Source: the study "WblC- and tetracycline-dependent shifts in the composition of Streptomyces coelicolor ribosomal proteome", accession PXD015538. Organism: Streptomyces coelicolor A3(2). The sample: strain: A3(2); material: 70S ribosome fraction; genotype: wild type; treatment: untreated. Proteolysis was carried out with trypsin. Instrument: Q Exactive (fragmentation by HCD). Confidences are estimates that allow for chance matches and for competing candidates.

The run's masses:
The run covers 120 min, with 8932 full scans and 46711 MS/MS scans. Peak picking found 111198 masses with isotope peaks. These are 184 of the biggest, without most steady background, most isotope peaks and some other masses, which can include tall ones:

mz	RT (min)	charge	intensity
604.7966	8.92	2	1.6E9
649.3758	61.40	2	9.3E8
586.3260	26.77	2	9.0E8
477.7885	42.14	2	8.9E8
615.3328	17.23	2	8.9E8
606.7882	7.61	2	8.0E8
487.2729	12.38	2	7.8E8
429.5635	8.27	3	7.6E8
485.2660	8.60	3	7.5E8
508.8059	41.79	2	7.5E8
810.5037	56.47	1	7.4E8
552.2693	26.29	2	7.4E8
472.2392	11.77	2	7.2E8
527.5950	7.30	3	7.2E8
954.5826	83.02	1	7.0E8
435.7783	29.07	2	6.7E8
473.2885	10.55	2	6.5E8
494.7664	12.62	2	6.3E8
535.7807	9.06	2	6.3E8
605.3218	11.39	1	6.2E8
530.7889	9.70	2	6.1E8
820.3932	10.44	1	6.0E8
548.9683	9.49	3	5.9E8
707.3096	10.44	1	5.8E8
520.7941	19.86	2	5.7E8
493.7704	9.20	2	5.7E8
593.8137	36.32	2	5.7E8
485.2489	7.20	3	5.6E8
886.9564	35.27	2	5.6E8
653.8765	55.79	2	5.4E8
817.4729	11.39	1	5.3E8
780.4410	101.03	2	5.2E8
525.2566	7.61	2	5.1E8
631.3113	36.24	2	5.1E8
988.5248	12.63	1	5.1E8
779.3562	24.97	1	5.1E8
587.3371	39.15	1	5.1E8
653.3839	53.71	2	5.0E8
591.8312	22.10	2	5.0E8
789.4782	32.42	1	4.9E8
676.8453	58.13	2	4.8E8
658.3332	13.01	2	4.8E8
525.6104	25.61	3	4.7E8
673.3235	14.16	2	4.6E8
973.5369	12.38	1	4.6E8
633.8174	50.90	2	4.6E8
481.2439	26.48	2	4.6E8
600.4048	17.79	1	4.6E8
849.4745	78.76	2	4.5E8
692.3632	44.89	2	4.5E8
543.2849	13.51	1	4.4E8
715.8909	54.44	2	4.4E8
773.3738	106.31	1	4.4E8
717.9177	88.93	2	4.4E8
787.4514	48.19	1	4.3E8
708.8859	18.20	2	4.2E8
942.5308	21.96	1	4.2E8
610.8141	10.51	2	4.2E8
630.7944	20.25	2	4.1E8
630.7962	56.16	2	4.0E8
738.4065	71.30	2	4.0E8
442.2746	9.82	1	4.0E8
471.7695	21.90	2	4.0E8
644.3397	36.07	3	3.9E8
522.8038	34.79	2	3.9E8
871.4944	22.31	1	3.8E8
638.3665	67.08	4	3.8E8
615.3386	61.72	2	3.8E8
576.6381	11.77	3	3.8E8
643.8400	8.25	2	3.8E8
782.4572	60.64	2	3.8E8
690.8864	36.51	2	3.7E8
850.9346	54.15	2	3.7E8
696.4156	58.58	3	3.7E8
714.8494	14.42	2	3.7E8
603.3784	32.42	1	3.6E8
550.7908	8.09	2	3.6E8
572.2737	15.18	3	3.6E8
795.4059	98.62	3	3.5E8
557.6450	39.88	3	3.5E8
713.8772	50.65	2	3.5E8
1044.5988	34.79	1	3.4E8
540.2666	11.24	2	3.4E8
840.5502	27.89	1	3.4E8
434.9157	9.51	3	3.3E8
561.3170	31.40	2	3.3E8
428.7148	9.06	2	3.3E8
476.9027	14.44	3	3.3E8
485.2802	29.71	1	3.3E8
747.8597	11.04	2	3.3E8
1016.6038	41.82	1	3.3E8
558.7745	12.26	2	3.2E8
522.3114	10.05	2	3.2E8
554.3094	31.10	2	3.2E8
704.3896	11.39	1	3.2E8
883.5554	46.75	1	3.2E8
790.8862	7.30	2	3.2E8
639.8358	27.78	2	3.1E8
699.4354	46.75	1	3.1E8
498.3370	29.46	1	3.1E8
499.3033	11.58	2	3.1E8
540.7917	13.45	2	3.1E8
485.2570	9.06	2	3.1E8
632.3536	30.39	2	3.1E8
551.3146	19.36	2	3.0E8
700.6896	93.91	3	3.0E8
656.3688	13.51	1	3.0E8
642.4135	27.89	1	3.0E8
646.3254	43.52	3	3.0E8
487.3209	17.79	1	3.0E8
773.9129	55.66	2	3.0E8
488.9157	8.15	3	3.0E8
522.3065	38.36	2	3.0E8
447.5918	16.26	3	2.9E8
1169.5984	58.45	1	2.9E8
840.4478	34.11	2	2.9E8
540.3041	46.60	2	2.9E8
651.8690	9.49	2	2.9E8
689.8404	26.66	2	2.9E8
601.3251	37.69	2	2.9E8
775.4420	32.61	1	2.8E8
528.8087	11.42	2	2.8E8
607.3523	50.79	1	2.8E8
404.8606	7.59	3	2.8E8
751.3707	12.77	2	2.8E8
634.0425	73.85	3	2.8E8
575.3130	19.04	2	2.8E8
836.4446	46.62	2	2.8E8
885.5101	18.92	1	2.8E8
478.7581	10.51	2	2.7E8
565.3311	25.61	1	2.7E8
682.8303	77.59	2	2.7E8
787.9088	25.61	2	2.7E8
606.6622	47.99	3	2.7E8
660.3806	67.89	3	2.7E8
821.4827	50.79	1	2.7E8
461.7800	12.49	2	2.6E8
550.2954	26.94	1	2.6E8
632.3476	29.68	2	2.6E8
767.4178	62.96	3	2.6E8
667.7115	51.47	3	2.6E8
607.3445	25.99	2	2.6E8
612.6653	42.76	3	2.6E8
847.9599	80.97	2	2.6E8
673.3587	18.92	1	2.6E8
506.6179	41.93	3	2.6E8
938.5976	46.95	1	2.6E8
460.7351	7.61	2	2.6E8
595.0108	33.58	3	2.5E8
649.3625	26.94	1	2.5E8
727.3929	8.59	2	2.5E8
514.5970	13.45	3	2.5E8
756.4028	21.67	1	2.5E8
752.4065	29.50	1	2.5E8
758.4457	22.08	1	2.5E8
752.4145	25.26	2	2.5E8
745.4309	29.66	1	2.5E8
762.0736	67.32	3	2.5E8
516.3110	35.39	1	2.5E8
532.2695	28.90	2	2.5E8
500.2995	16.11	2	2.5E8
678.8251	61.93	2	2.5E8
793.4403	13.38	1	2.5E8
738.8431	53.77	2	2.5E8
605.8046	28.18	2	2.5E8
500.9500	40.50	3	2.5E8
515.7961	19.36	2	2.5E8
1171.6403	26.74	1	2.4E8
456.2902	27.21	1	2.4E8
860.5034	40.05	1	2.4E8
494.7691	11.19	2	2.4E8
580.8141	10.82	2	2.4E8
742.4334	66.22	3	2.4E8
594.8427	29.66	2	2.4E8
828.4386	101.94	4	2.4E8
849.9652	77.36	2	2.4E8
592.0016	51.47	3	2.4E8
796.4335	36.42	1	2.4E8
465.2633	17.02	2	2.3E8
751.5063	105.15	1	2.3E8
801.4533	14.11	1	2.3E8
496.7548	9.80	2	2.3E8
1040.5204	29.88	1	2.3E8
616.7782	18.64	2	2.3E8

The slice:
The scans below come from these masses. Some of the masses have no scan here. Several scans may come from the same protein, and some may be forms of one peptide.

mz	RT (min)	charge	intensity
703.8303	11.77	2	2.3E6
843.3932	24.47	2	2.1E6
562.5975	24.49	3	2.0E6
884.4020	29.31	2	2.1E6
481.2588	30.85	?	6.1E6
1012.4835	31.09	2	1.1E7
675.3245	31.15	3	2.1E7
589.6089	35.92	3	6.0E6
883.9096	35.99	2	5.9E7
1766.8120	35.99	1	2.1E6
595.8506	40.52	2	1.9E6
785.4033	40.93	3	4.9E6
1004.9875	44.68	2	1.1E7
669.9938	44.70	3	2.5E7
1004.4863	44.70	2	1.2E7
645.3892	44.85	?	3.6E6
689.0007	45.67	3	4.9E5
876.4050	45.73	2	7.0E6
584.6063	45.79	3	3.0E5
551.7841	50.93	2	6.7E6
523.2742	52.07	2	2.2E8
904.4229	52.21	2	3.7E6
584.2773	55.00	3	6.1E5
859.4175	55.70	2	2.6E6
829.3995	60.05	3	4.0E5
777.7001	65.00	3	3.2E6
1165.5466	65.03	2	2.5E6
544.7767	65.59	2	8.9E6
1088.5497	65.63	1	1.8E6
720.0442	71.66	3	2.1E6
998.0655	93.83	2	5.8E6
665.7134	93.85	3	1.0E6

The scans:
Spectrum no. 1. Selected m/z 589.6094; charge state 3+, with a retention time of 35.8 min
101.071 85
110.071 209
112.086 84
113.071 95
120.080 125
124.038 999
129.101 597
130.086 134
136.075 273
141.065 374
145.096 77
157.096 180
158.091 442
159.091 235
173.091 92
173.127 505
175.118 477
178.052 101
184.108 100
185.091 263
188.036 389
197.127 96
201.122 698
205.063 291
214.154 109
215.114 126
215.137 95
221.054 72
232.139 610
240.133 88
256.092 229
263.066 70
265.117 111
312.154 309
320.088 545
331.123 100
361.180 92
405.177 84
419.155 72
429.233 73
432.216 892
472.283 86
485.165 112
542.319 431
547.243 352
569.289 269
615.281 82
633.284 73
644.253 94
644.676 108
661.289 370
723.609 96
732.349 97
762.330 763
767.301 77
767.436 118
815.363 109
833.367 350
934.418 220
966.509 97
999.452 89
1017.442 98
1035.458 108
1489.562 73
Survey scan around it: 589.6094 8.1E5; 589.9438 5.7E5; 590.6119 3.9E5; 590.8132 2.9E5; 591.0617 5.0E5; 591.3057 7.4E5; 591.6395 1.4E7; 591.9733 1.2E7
Best match: GM(ox)DITVVTTATNDAEGR
Chance of being right: 0.99
Marked peaks: 432.216 (y4), 762.330 (y7), 201.122 (internal TV), 232.139 (y2), 320.088 (b3), 173.127 (internal TV-28), 175.118 (y1), 158.091 (y1-17), 141.065 (b2-64), 661.289 (y6), 547.243 (y5), 833.367 (y8), 205.063 (b2), 569.289 (b6-64), 256.092 (b3-64), 934.418 (y9), 215.114 (y2-17), 265.117 (y5-18^2), 815.363 (y8-18), 1035.458 (y10), 331.123 (internal TND), 1017.442 (y10-18), 732.349 (b7), 197.127 (internal IT-18), 215.137 (internal IT), 644.253 (y6-17), 173.091 (internal TA), 361.180 (y3), 112.086 (Imm-R-17), 615.281 (b6-18), 145.096 (internal TA-28), 429.233 (internal DITV), 633.284 (b6), 263.066 (internal M(ox)D)

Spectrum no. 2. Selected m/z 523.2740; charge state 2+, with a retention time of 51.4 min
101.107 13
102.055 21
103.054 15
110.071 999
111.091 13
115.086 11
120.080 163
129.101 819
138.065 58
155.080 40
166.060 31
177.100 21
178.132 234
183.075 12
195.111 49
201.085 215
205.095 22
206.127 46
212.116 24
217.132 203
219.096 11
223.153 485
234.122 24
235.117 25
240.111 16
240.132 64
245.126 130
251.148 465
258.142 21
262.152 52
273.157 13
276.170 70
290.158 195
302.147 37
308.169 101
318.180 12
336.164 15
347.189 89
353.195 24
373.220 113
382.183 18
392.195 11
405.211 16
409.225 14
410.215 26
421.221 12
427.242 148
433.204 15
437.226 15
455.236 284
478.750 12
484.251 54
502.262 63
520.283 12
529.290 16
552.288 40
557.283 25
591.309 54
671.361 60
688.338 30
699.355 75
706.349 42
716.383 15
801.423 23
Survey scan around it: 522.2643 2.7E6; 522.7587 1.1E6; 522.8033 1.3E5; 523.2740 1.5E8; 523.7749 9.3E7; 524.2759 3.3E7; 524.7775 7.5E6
Best match: HLGFPFKEA
Chance of being right: 0.99
Marked peaks: 110.071 (Imm-H), 223.153 (a2), 251.148 (b2), 455.236 (b4), 201.085 (y2-18), 217.132 (internal FP-28), 290.158 (b3-18), 120.080 (Imm-F), 427.242 (a4), 245.126 (internal FP), 373.220 (internal PFK), 308.169 (b3), 347.189 (y3), 699.355 (b6), 276.170 (internal FK), 240.132 (internal KE-18), 502.262 (internal PFKE), 671.361 (a6), 591.309 (y5), 552.288 (b5), 302.147 (internal GFP), 205.095 (internal GF), 102.055 (Imm-E), 258.142 (internal KE), 177.100 (internal GF-28), 405.211 (internal FKE), 437.226 (b4-18), 101.107 (Imm-K), 318.180 (internal LGF), 520.283 (internal FPFK), 478.750 (b8^2), 392.195 (internal FPF), 219.096 (y2)

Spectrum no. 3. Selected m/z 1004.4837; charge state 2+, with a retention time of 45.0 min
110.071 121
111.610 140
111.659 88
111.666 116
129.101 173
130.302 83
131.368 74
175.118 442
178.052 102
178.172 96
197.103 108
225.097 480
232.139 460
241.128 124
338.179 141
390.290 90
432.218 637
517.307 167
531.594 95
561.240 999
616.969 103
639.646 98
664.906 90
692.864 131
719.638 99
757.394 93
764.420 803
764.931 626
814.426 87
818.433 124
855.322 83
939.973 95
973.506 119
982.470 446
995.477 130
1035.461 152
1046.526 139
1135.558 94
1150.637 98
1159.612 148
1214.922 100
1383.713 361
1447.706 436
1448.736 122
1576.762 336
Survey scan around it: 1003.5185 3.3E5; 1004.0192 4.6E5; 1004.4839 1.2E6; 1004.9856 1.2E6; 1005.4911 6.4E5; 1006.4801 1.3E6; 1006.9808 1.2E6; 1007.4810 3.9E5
Against scan 1, this peptide measures about 241.15 Da heavier. Shared peaks include scan 1's y1, y2, y4 and y10. Moved by the same mass: that scan's b3 to 561.240 (b5 here), b7 to 973.506 (b9 here).
Best match: TRGMDITVVTTATNDAEGR
Chance of being right: 0.90
Marked peaks: 561.240 (b5), 432.218 (y4), 232.139 (y2), 175.118 (y1), 1576.762 (b15), 1035.461 (y10), 995.477 (precursor-18^2), 241.128 (b2-17), 973.506 (b9)

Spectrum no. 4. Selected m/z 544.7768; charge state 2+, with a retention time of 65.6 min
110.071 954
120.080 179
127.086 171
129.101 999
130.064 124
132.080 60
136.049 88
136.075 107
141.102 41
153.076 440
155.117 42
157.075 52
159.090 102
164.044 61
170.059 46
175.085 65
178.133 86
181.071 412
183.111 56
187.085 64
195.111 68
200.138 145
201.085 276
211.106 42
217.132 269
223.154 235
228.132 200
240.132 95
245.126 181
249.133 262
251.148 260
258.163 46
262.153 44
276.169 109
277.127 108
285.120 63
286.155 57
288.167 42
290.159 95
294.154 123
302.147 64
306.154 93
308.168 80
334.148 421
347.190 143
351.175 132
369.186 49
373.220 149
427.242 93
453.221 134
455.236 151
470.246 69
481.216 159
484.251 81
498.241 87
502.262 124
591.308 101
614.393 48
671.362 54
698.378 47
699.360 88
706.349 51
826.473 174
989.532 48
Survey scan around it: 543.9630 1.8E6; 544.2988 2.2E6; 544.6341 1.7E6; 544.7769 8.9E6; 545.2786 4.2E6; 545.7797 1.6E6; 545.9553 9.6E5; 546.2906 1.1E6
Relative to scan 2, the neutral mass is about 43.01 Da heavier. Shared peaks include scan 2's y3 and y5. Shifted by that mass: scan 2's b2 to 294.154, b3 to 351.175, b4 to 498.241.
Best match: (carb)-HLGFPFKEA
Chance of being right: 0.90
Marked peaks: 110.071 (Imm-H), 153.076 (a1), 181.071 (b1), 201.085 (y2-18), 120.080 (Imm-F), 373.220 (internal PFK), 347.190 (y3), 351.175 (b3), 502.262 (internal PFKE), 294.154 (b2), 591.308 (y5), 498.241 (b4), 470.246 (a4), 302.147 (internal GFP)

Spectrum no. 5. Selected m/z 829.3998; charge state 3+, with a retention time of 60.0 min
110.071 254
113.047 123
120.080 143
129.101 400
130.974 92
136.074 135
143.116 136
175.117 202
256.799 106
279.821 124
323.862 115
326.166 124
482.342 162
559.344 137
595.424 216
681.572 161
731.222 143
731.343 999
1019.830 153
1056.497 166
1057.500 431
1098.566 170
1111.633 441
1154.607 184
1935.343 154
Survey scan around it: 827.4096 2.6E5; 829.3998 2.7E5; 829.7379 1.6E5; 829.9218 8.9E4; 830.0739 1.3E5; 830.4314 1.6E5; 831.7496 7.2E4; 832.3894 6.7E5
Best match: RIVLISDGEDTC(cam)APLDPC(cam)EVAR
Chance of being right: 0.90
Marked peaks: 731.343 (y6), 595.424 (b5), 175.117 (y1), 1098.566 (b10), 1056.497 (y9), 482.342 (b4), 326.166 (internal PLD)

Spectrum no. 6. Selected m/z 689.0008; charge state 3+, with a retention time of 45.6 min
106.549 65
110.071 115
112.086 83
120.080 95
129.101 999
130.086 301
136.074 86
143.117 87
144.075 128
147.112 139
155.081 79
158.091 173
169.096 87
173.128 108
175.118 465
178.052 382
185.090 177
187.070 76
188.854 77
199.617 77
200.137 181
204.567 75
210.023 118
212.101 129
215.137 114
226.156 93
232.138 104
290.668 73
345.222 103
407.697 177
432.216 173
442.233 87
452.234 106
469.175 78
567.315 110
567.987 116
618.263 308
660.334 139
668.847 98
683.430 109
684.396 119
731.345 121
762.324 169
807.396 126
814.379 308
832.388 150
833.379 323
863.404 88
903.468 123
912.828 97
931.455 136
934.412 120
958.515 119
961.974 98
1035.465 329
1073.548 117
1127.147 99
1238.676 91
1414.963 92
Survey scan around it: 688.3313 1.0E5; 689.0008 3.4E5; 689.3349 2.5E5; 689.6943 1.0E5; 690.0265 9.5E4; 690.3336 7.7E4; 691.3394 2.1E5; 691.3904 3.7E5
Compared with scan 3, the neutral mass is about 57.03 Da heavier. Shared peaks include scan 3's y1, y2, y4 and y10. Moved by the same mass: that scan's b5 to 618.263.
Best match: (cam)-TRGMDITVVTTATNDAEGR
Chance of being right: 0.60
Close rivals: TRGM(cam)DITVVTTATNDAEGR (confidence 0.05); something else (confidence 0.35)
Localization is not certain.
Marked peaks for the leading candidate: 175.118 (y1), 1035.465 (y10), 833.379 (y8), 618.263 (b5), 814.379 (b7-18), 407.697 (b7-18^2), 158.091 (b2^2), 432.216 (y4), 762.324 (y7), 832.388 (b7), 931.455 (b8), 903.468 (a8), 731.345 (b6), 934.412 (y9), 232.138 (y2), 112.086 (Imm-R-17)

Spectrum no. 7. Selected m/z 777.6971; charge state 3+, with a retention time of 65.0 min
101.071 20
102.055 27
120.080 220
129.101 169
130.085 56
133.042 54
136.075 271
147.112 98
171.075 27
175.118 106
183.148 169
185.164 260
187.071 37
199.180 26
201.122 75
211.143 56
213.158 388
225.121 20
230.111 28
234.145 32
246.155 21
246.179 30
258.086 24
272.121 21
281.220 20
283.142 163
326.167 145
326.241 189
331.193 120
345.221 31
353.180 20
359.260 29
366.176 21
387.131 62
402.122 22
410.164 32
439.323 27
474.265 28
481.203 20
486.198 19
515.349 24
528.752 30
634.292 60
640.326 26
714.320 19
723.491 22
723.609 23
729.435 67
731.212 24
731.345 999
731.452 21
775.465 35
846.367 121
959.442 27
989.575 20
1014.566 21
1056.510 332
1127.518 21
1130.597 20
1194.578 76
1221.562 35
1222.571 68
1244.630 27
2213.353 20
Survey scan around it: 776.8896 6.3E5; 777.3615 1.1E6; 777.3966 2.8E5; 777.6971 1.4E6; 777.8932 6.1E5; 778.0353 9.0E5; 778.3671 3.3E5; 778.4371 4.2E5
Best match: IVLISDGEDTC(cam)APLDPC(cam)EVAR at M+1
Chance of being right: 0.90
Marked peaks: 731.345 (y6), 213.158 (b2), 1056.510 (y9), 185.164 (a2), 326.241 (b3), 183.148 (internal PL-28), 326.167 (internal PLD), 846.367 (y7), 175.118 (y1), 201.122 (internal IS), 387.131 (internal PC(cam)E), 634.292 (y5), 211.143 (internal PL), 133.042 (Imm-C(cam)), 187.071 (internal GE), 345.221 (y3), 528.752 (y9^2), 474.265 (y4), 102.055 (Imm-E), 439.323 (b4), 246.155 (y2), 366.176 (y6^2), 714.320 (y6-17), 486.198 (internal LDPC(cam))

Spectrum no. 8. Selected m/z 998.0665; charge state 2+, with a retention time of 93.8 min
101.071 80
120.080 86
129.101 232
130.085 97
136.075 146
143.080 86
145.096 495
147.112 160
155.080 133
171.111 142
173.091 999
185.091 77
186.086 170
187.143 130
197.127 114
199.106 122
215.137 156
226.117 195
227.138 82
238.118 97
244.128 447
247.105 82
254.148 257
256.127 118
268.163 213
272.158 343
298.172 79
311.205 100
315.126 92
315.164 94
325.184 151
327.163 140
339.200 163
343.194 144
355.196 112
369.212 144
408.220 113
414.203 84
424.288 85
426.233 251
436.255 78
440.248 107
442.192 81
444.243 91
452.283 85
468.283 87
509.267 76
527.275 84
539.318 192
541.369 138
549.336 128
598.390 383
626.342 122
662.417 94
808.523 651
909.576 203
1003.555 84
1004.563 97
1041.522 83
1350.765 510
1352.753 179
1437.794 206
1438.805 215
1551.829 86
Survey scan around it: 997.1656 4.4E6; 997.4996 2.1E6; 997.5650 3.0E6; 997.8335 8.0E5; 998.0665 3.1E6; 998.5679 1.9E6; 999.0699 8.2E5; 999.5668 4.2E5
Best match: TAVATLSPTGWTPIGPALLK at M+1
Chance of being right: 0.99
Marked peaks: 173.091 (b2), 808.523 (y8), 1350.765 (y13), 145.096 (a2), 598.390 (y6), 272.158 (b3), 254.148 (b3-18), 426.233 (b5-18), 129.101 (y1-18), 1438.805 (y14 M+1), 268.163 (internal PIG), 1437.794 (y14), 909.576 (y9), 226.117 (internal GPA), 539.318 (b6-18), 339.200 (internal IGPA), 147.112 (y1), 215.137 (internal TL), 325.184 (b4-18), 369.212 (internal TPIG), 343.194 (b4), 171.111 (internal AV), 541.369 (y5), 155.080 (b2-18), 187.143 (internal TL-28), 549.336 (internal PIGPAL), 199.106 (internal PT), 626.342 (b7-18), 256.127 (internal PTG), 197.127 (internal TL-18), 238.118 (internal PTG-18), 130.085 (y1-17), 444.243 (b5), 298.172 (internal LSP), 436.255 (internal PIGPA), 185.091 (internal SP)

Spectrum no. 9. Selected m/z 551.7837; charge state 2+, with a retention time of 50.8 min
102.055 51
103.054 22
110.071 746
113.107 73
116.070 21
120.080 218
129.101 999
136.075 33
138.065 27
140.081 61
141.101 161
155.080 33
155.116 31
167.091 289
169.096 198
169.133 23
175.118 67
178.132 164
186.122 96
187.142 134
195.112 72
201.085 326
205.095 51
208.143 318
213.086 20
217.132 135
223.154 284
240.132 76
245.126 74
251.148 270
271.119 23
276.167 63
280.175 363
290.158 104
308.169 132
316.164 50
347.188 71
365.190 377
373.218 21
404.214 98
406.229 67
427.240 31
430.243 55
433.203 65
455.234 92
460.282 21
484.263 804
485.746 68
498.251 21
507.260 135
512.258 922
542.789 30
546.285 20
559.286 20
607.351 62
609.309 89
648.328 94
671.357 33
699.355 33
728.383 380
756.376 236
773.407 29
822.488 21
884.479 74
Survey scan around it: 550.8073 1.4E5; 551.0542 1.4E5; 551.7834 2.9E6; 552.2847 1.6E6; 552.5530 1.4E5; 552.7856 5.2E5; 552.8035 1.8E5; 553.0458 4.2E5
Best match: (cam)-HLGFPFKEA
Chance of being right: 0.35
Close rivals: HLGFPFK(cam)EA (confidence 0.15); something else (confidence 0.50)
Localization is not certain.
Marked peaks for the leading candidate: 512.258 (b4), 484.263 (a4), 110.071 (Imm-H), 728.383 (a6), 365.190 (b3), 280.175 (a2), 201.085 (y2-18), 167.091 (a1), 756.376 (b6), 120.080 (Imm-F), 507.260 (b8^2), 217.132 (internal FP-28), 308.169 (b2), 290.158 (b2-18), 609.309 (b5), 884.479 (b7), 245.126 (internal FP), 347.188 (y3), 276.167 (internal FK), 102.055 (Imm-E), 205.095 (internal GF), 373.218 (internal PFK), 498.251 (b8-18^2)

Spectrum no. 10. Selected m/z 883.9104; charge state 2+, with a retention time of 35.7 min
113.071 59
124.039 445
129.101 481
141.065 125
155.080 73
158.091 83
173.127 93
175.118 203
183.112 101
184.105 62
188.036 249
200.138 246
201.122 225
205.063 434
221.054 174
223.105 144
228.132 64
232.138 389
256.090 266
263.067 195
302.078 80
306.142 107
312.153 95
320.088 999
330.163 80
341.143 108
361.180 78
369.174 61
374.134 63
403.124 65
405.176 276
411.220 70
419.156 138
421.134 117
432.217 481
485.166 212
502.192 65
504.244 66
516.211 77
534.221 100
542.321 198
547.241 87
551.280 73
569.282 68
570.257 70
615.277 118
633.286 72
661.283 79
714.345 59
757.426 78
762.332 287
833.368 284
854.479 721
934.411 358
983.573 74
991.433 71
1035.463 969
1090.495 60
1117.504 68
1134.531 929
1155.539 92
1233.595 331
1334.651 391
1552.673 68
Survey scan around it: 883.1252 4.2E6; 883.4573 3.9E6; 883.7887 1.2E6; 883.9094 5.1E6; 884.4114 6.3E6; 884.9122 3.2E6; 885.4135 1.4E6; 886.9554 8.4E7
The same neutral mass as scan 1, at another charge and at about the same time. The peaks in common include that scan's y3, y4, y5, y6, y7, y8, y9 and y10.
Best match: GM(ox)DITVVTTATNDAEGR
Chance of being right: 0.99
Marked peaks: 320.088 (b3), 1035.463 (y10), 1134.531 (y11), 432.217 (y4), 205.063 (b2), 1334.651 (y13), 232.138 (y2), 934.411 (y9), 1233.595 (y12), 762.332 (y7), 833.368 (y8), 256.090 (b3-64), 201.122 (internal TV), 175.118 (y1), 263.067 (internal M(ox)D), 141.065 (b2-64), 615.277 (b6-18), 183.112 (internal TV-18), 534.221 (b5), 312.153 (internal DIT-18), 173.127 (internal TV-28), 547.241 (y5), 158.091 (y1-17), 302.078 (b3-18), 330.163 (internal DIT), 661.283 (y6), 361.180 (y3), 516.211 (b5-18), 633.286 (b6), 1117.504 (y11-17), 369.174 (b4-64), 714.345 (b7-18)

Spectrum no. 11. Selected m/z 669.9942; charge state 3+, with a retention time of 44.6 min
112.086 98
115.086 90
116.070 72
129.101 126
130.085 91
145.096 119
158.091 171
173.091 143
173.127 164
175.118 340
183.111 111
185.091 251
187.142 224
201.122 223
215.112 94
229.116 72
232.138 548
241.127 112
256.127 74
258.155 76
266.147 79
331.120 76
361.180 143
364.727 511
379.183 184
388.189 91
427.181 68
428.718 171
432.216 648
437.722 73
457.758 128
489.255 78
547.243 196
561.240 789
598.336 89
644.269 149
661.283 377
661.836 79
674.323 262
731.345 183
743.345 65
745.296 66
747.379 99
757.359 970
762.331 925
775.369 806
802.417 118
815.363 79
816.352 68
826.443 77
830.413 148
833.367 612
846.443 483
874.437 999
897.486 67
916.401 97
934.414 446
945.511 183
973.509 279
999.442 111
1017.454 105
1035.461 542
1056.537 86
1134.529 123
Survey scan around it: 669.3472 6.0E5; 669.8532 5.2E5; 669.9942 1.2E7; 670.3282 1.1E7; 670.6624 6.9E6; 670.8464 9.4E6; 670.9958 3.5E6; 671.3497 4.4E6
The same neutral mass as scan 3, in a different charge state and at about the same time. Shared peaks include that scan's b5, b9, y1, y2, y4 and y10.
Best match: TRGMDITVVTTATNDAEGR
Chance of being right: 0.99
Marked peaks: 874.437 (b8), 757.359 (b7-18), 762.331 (y7), 775.369 (b7), 561.240 (b5), 432.216 (y4), 833.367 (y8), 232.138 (y2), 1035.461 (y10), 846.443 (a8), 934.414 (y9), 661.283 (y6), 175.118 (y1), 973.509 (b9), 674.323 (b6), 201.122 (internal TV), 547.243 (y5), 379.183 (b7-18^2), 945.511 (a9), 158.091 (b3^2), 428.718 (b8-18^2), 173.127 (internal TV-28), 173.091 (internal TA), 361.180 (y3), 1134.529 (y11), 145.096 (internal TA-28), 241.127 (b2-17), 183.111 (internal TV-18), 1017.454 (y10-18), 747.379 (a7), 112.086 (Imm-R-17), 916.401 (y9-18), 215.112 (y2-17), 388.189 (b7^2), 1056.537 (b10-18), 815.363 (y8-18), 258.155 (b2), 331.120 (internal TND), 437.722 (b8^2), 229.116 (internal DI)

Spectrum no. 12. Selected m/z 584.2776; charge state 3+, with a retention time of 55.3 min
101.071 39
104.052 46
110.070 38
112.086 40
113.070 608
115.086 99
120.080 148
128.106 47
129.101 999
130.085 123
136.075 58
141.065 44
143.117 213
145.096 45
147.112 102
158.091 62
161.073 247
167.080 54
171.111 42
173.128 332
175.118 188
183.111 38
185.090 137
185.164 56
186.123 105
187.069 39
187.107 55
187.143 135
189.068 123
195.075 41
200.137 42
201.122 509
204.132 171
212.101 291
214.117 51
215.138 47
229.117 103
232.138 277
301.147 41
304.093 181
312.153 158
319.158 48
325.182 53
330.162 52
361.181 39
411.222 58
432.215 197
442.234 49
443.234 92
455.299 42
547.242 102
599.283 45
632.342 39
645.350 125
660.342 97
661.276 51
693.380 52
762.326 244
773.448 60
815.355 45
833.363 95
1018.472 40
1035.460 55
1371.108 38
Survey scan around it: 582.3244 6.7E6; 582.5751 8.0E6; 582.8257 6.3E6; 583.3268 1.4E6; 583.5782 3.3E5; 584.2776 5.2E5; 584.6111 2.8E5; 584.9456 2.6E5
Relative to scan 10, this peptide measures about 16.00 Da lighter. The peaks in common include that scan's y2, y3, y4, y5, y6, y7, y8 and y10. Shifted by that mass: that scan's b2 to 189.068, b3 to 304.093.
Best match: GMDITVVTTATNDAEGR
Chance of being right: 0.99
Marked peaks: 232.138 (y2), 161.073 (a2), 762.326 (y7), 432.215 (y4), 175.118 (y1), 304.093 (b3), 312.153 (internal DIT-18), 189.068 (b2), 547.242 (y5), 833.363 (y8), 158.091 (y1-17), 1035.460 (y10), 330.162 (internal DIT), 661.276 (y6), 104.052 (Imm-M), 599.283 (b6-18), 815.355 (y8-18), 112.086 (Imm-R-17), 361.181 (y3)

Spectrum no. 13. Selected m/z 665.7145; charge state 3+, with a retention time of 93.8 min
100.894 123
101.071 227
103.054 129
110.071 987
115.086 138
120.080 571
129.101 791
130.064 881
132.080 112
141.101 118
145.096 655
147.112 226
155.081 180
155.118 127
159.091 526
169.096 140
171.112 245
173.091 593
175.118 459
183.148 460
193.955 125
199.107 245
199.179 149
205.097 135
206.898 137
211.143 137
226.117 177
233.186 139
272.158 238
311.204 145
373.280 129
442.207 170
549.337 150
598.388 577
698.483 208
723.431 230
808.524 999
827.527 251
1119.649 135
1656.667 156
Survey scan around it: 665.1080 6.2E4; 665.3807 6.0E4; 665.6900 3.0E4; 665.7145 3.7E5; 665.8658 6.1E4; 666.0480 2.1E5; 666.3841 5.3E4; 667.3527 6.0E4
Best match: TAVATLSPTGWTPIGPALLK at M+1
Chance of being right: 0.90
Marked peaks: 808.524 (y8), 129.101 (y1-18), 145.096 (a2), 173.091 (b2), 598.388 (y6), 159.091 (Imm-W), 272.158 (b3), 147.112 (y1), 155.081 (b2-18), 226.117 (internal GPA), 442.207 (internal PTGW), 549.337 (internal PIGPAL), 373.280 (y3)

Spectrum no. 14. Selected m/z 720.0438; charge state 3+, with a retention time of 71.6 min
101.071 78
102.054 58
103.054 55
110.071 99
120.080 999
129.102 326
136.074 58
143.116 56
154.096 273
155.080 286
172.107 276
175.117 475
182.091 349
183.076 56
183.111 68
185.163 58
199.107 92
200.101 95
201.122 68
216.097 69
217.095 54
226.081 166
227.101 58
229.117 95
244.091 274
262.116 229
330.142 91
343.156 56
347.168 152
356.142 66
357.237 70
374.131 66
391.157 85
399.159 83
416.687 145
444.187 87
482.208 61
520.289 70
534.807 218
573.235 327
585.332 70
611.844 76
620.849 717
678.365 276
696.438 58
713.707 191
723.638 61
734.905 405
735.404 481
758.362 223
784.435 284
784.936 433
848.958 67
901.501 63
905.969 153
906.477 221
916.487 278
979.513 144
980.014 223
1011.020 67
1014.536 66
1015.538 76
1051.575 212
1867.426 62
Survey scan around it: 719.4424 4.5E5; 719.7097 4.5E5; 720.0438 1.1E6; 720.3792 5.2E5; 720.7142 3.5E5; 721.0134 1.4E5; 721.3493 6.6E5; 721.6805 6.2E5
Best match: QAFNEVLDATPEEVRLGIR at M+1
Chance of being right: 0.98
Marked peaks: 120.080 (Imm-F), 620.849 (y11^2), 735.404 (y13^2 M+1), 175.117 (y1), 784.936 (y14^2 M+1), 734.905 (y13^2), 182.091 (b2-18), 784.435 (y14^2), 172.107 (a2), 678.365 (y12^2), 244.091 (internal NE), 262.116 (internal FN), 980.014 (y17^2 M+1), 534.807 (y9^2), 1051.575 (y9-17), 713.707 (precursor-18^3), 226.081 (internal NE-18), 347.168 (b3), 979.513 (y17^2), 229.117 (internal EV), 200.101 (b2), 199.107 (internal TP), 330.142 (b3-17), 444.187 (b4-17), 391.157 (internal FNE), 101.071 (a1), 611.844 (y11-18^2), 585.332 (y10^2), 357.237 (y6^2), 216.097 (internal NE-28), 201.122 (internal EV-28), 848.958 (y15^2), 356.142 (internal PEE), 102.054 (Imm-E), 227.101 (internal PE), 183.076 (b2-17), 343.156 (internal NEV)

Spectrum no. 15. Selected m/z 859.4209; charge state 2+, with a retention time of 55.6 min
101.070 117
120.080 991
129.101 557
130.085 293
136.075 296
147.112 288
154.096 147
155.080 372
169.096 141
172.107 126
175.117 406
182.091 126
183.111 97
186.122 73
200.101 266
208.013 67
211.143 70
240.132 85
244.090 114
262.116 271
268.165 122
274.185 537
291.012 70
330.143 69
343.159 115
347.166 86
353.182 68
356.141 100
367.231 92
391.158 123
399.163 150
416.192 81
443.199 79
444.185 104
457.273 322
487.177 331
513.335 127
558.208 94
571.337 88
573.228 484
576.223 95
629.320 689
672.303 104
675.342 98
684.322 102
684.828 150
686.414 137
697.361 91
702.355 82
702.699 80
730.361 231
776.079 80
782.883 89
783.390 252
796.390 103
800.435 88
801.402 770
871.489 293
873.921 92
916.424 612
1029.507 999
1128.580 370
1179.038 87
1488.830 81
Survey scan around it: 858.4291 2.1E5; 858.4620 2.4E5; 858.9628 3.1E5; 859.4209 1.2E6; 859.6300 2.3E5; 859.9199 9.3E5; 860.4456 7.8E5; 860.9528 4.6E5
Best match: QAFNEVLDATPEEVR
Chance of being right: 0.99
Marked peaks: 1029.507 (y9), 120.080 (Imm-F), 801.402 (y7), 629.320 (y5), 916.424 (y8), 274.185 (y2), 573.228 (b5-17), 175.117 (y1), 1128.580 (y10), 262.116 (internal FN), 200.101 (b2), 783.390 (y7-18), 730.361 (y6), 172.107 (a2), 182.091 (b2-18), 391.158 (internal FNE), 101.070 (a1), 343.159 (internal NEV), 244.090 (internal NE), 444.185 (b4-17), 356.141 (internal PEE), 347.166 (b3), 443.199 (b4-18), 330.143 (b3-17)

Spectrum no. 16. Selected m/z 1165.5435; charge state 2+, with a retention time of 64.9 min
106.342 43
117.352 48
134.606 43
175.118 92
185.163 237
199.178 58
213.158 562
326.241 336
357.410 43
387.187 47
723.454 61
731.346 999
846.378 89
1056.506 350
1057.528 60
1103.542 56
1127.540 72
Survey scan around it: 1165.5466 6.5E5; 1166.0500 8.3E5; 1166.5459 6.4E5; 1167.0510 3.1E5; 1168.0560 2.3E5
Compared with scan 5, this peptide measures about 156.11 Da lighter. Shared peaks include scan 5's y1, y6 and y9. Shifted by that mass: that scan's b4 to 326.241 (b3 here).
Best match: IVLISDGEDTC(cam)APLDPC(cam)EVAR
Chance of being right: 0.90
Marked peaks: 731.346 (y6), 213.158 (b2), 1056.506 (y9), 326.241 (b3), 185.163 (a2), 175.118 (y1), 846.378 (y7), 1127.540 (y10)

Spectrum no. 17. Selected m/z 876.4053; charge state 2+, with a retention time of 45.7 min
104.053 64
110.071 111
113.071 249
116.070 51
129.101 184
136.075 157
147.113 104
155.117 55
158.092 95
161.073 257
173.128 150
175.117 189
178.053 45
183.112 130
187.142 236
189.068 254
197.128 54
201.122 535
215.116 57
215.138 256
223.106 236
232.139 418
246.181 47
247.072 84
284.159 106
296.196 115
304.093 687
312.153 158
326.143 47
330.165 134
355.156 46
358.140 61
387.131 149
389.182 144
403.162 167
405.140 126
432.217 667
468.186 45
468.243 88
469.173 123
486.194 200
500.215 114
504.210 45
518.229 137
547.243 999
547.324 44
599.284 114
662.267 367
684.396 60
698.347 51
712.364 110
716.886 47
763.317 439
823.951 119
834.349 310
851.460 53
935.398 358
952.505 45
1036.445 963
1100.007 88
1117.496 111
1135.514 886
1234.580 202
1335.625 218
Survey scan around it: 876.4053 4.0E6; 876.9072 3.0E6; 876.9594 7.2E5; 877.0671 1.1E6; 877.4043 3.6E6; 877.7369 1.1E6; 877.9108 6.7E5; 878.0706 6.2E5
Against scan 12, this peptide measures about 0.99 Da heavier. Shared peaks include that scan's b2, b3, y1, y2, y4 and y5. Shifted by that mass: scan 12's y6 to 662.267, y7 to 763.317, y8 to 834.349, y10 to 1036.445.
Best match: GMDITVVTTATN(deam)DAEGR
Chance of being right: 0.99
Marked peaks: 547.243 (y5), 1036.445 (y10), 1135.514 (y11), 304.093 (b3), 432.217 (y4), 201.122 (internal TV), 763.317 (y7), 232.139 (y2), 662.267 (y6), 935.398 (y9), 834.349 (y8), 161.073 (a2), 215.138 (internal IT), 189.068 (b2), 187.142 (internal IT-28), 1335.625 (y13), 1234.580 (y12), 175.117 (y1), 312.153 (internal DIT-18), 173.128 (internal TV-28), 330.165 (internal DIT), 183.112 (internal TV-18), 599.284 (b6-18), 500.215 (b5-18), 1117.496 (y11-18), 158.092 (y1-17), 247.072 (internal MD), 104.053 (Imm-M), 197.128 (internal IT-18), 698.347 (b7-18)

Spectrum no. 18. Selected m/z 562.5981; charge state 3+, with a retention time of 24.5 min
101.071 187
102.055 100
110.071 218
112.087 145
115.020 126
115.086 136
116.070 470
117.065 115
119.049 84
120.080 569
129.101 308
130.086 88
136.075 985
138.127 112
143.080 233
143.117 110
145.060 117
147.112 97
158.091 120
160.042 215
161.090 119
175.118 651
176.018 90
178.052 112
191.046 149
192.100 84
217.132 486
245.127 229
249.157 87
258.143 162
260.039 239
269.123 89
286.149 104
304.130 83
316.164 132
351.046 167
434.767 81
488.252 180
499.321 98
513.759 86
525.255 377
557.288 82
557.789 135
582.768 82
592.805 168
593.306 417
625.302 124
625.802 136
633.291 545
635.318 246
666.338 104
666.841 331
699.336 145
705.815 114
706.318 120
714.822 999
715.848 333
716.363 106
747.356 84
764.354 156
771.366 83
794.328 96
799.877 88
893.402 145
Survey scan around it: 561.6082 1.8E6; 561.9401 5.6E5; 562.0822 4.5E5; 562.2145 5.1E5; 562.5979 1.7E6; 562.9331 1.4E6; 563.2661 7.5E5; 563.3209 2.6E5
Best match: SGLYTDREEFGQQR
Chance of being right: 0.99
Marked peaks: 714.822 (y11^2), 136.075 (Imm-Y), 175.118 (y1), 120.080 (Imm-F), 633.291 (y10^2), 525.255 (y8^2), 635.318 (y5), 101.071 (Imm-Q), 488.252 (y4), 258.143 (b3), 764.354 (y6), 112.087 (Imm-R-17), 893.402 (y7), 706.318 (y11-17^2), 158.091 (y1-17), 145.060 (b2), 117.065 (a2), 705.815 (y11-18^2), 286.149 (y2-17), 102.055 (Imm-E), 799.877 (y13^2), 771.366 (y12^2), 582.768 (y9^2)

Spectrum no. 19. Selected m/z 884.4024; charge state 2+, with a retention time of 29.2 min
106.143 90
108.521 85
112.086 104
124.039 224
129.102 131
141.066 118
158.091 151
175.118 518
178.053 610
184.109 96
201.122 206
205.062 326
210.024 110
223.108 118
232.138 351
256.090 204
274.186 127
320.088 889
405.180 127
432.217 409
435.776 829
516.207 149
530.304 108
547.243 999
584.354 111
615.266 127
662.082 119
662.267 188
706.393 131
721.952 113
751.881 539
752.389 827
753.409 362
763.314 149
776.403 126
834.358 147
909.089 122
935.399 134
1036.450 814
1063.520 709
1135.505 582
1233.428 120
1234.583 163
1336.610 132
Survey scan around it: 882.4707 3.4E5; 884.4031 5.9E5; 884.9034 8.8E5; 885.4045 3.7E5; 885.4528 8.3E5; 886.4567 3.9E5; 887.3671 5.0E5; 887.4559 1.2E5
Against scan 1, this peptide measures about 0.98 Da heavier. Recurring here: that scan's b2, b3, y1, y2, y4 and y5. Moved by the same mass: that scan's y6 to 662.267, y7 to 763.314, y8 to 834.358, y9 to 935.399, y10 to 1036.450.
Best match: GM(ox)DITVVTTATN(deam)DAEGR
Chance of being right: 0.99
Marked peaks: 547.243 (y5), 320.088 (b3), 1036.450 (y10), 1135.505 (y11), 175.118 (y1), 432.217 (y4), 232.138 (y2), 205.062 (b2), 201.122 (internal TV), 256.090 (b3-64), 662.267 (y6), 1234.583 (y12), 158.091 (y1-17), 516.207 (b5-18), 763.314 (y7), 834.358 (y8), 935.399 (y9), 141.066 (b2-64), 112.086 (Imm-R-17)

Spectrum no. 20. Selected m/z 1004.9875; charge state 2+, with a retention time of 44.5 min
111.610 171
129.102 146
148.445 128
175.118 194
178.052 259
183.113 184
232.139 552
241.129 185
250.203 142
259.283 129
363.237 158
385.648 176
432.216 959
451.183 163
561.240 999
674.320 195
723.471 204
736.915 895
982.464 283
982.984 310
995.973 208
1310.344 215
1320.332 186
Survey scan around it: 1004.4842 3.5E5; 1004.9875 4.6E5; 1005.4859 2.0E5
Best match: TRGMDITVVTTATNDAEGR at M+1
Chance of being right: 0.90
Marked peaks: 561.240 (b5), 432.216 (y4), 232.139 (y2), 995.973 (precursor-17^2), 674.320 (b6), 175.118 (y1), 241.129 (b2-17)

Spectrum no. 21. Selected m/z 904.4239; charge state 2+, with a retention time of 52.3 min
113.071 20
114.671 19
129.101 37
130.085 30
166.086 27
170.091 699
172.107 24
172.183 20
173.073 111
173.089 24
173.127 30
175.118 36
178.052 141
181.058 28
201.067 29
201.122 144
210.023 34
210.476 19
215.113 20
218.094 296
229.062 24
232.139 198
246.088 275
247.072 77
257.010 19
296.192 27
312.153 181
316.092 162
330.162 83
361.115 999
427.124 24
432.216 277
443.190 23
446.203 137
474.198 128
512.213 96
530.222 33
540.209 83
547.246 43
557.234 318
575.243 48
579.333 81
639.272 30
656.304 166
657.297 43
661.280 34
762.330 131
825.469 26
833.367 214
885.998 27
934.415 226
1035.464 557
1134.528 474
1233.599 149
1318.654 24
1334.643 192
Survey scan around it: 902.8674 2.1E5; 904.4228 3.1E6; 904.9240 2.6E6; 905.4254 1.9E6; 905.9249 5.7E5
Compared with scan 12, the neutral mass is about 57.02 Da heavier. Recurring here: that scan's y1, y2, y4, y5, y6, y7, y8 and y10. Shifted by that mass: scan 12's b2 to 246.088, b3 to 361.115.
Best match: (cam)-GMDITVVTTATNDAEGR
Chance of being right: 0.55
Close rivals: GM(cam)DITVVTTATNDAEGR (confidence 0.15); something else (confidence 0.30)
Localization is not certain.
Marked peaks for the leading candidate: 361.115 (b3), 1035.464 (y10), 1134.528 (y11), 557.234 (b5-18), 218.094 (a2), 432.216 (y4), 246.088 (b2), 934.415 (y9), 833.367 (y8), 232.139 (y2), 1334.643 (y13), 312.153 (internal DIT-18), 656.304 (b6-18), 1233.599 (y12), 201.122 (internal TV), 446.203 (a4), 762.330 (y7), 474.198 (b4), 330.162 (internal DIT), 247.072 (internal MD), 575.243 (b5), 547.246 (y5), 175.118 (y1), 661.280 (y6), 530.222 (y5-17), 173.127 (internal TV-28), 173.089 (internal TA), 215.113 (y2-17)

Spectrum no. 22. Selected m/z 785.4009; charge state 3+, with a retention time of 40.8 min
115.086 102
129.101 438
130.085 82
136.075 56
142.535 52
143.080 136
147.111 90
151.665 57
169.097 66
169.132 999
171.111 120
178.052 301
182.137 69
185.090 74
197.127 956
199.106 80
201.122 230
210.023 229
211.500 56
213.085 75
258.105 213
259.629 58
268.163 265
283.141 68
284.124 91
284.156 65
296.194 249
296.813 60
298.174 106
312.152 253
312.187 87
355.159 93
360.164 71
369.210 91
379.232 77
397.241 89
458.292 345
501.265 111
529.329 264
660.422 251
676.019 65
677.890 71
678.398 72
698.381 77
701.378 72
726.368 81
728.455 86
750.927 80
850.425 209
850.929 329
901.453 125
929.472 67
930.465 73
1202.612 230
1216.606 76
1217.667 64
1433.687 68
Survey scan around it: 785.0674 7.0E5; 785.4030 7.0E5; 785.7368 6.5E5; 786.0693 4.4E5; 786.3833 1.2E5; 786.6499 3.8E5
Best match: AADPVVTPVATEGADAC(cam)AKAPTLK at M+1
Chance of being right: 0.90
Marked peaks: 129.101 (y1-18), 458.292 (y4), 850.929 (y17^2 M+1), 268.163 (internal PVA), 529.329 (y5), 312.152 (internal DPV), 296.194 (internal PVV), 1202.612 (y12), 258.105 (b3), 850.425 (y17^2), 143.080 (b2), 298.174 (internal VTP), 115.086 (a2), 355.159 (b4), 369.210 (internal TPVA), 147.111 (y1), 397.241 (internal PVVT), 312.187 (internal PTL), 728.455 (y7), 130.085 (y1-17), 360.164 (internal C(cam)AK)

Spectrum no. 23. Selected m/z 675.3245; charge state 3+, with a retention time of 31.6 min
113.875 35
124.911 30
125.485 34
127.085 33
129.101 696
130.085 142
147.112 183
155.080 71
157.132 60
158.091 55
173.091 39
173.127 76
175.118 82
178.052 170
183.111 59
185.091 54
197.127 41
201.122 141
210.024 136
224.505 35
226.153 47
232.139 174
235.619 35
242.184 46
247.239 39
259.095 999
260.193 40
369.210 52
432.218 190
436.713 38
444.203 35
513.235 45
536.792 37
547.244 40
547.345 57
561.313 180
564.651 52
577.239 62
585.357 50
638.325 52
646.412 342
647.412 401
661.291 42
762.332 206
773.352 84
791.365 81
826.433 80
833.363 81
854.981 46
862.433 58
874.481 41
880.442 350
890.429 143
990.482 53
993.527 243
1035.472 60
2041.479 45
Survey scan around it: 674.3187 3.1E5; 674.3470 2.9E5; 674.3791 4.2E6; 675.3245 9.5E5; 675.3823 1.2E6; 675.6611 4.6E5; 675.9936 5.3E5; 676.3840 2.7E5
Compared with scan 11, the neutral mass is about 15.99 Da heavier. Recurring here: that scan's y1, y2, y4, y5, y6, y7, y8 and y10. Moved by the same mass: that scan's b5 to 577.239, b7 to 791.365, b8 to 890.429.
Best match: TRGM(ox)DITVVTTATNDAEGR
Chance of being right: 0.99
Marked peaks: 762.332 (y7), 432.218 (y4), 232.139 (y2), 890.429 (b8), 773.352 (b7-18), 175.118 (y1), 833.363 (y8), 791.365 (b7), 826.433 (b8-64), 577.239 (b5), 1035.472 (y10), 158.091 (b3^2), 513.235 (b5-64), 661.291 (y6), 547.244 (y5), 436.713 (b8-18^2), 444.203 (b4-18)

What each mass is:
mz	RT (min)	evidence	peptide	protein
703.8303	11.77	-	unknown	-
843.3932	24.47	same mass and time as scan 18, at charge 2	SGLYTDREEFGQQR	Secreted protein (O86590)
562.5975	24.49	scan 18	SGLYTDREEFGQQR	Secreted protein (O86590)
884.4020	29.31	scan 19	GM(ox)DITVVTTATN(deam)DAEGR	rplE
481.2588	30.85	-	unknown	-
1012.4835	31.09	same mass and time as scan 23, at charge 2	TRGM(ox)DITVVTTATNDAEGR	rplE
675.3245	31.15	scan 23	TRGM(ox)DITVVTTATNDAEGR	rplE
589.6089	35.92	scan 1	GM(ox)DITVVTTATNDAEGR	rplE
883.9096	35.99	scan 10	GM(ox)DITVVTTATNDAEGR	rplE
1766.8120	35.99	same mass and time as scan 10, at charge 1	GM(ox)DITVVTTATNDAEGR	rplE
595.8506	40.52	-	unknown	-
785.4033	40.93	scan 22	AADPVVTPVATEGADAC(cam)AKAPTLK at M+1	Secreted protein (O86590)
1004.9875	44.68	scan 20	TRGMDITVVTTATNDAEGR at M+1	rplE
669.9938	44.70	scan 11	TRGMDITVVTTATNDAEGR	rplE
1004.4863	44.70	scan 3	TRGMDITVVTTATNDAEGR	rplE
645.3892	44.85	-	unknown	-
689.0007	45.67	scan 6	(cam)-TRGMDITVVTTATNDAEGR (uncertain)	rplE, if the peptide is right
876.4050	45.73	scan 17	GMDITVVTTATN(deam)DAEGR	rplE
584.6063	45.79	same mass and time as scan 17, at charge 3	GMDITVVTTATN(deam)DAEGR	rplE
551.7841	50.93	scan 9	(cam)-HLGFPFKEA (only a guess)	rplE, if the peptide is right
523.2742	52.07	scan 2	HLGFPFKEA	rplE
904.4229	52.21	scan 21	(cam)-GMDITVVTTATNDAEGR (uncertain)	rplE, if the peptide is right
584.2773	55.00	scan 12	GMDITVVTTATNDAEGR	rplE
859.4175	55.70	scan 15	QAFNEVLDATPEEVR	Secreted protein (O86590)
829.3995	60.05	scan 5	RIVLISDGEDTC(cam)APLDPC(cam)EVAR	Secreted protein (O86590)
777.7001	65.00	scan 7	IVLISDGEDTC(cam)APLDPC(cam)EVAR at M+1	Secreted protein (O86590)
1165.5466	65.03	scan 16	IVLISDGEDTC(cam)APLDPC(cam)EVAR	Secreted protein (O86590)
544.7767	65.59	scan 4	(carb)-HLGFPFKEA	rplE
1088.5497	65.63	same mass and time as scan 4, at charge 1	(carb)-HLGFPFKEA	rplE
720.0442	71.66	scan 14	QAFNEVLDATPEEVRLGIR at M+1	Secreted protein (O86590)
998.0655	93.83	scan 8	TAVATLSPTGWTPIGPALLK at M+1	Secreted protein (O86590)
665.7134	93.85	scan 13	TAVATLSPTGWTPIGPALLK at M+1	Secreted protein (O86590)

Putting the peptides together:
- Scans 1, 2, 3, 4, 10, 11, 12, 17, 19, 20 and 23: 3 peptides of Large ribosomal subunit protein uL5 (rplE, Q9L0C8). These scans cover residues 154-172 and 177-185 of its 185 residues. Scans 6, 9 and 21 may belong here too.
- Scans 5, 7, 8, 13, 14, 15, 16, 18 and 22: 7 peptides of Secreted protein (SCO6225, O86590). These scans cover residues 67-85, 119-138, 151-172 and 229-266 of its 421 residues.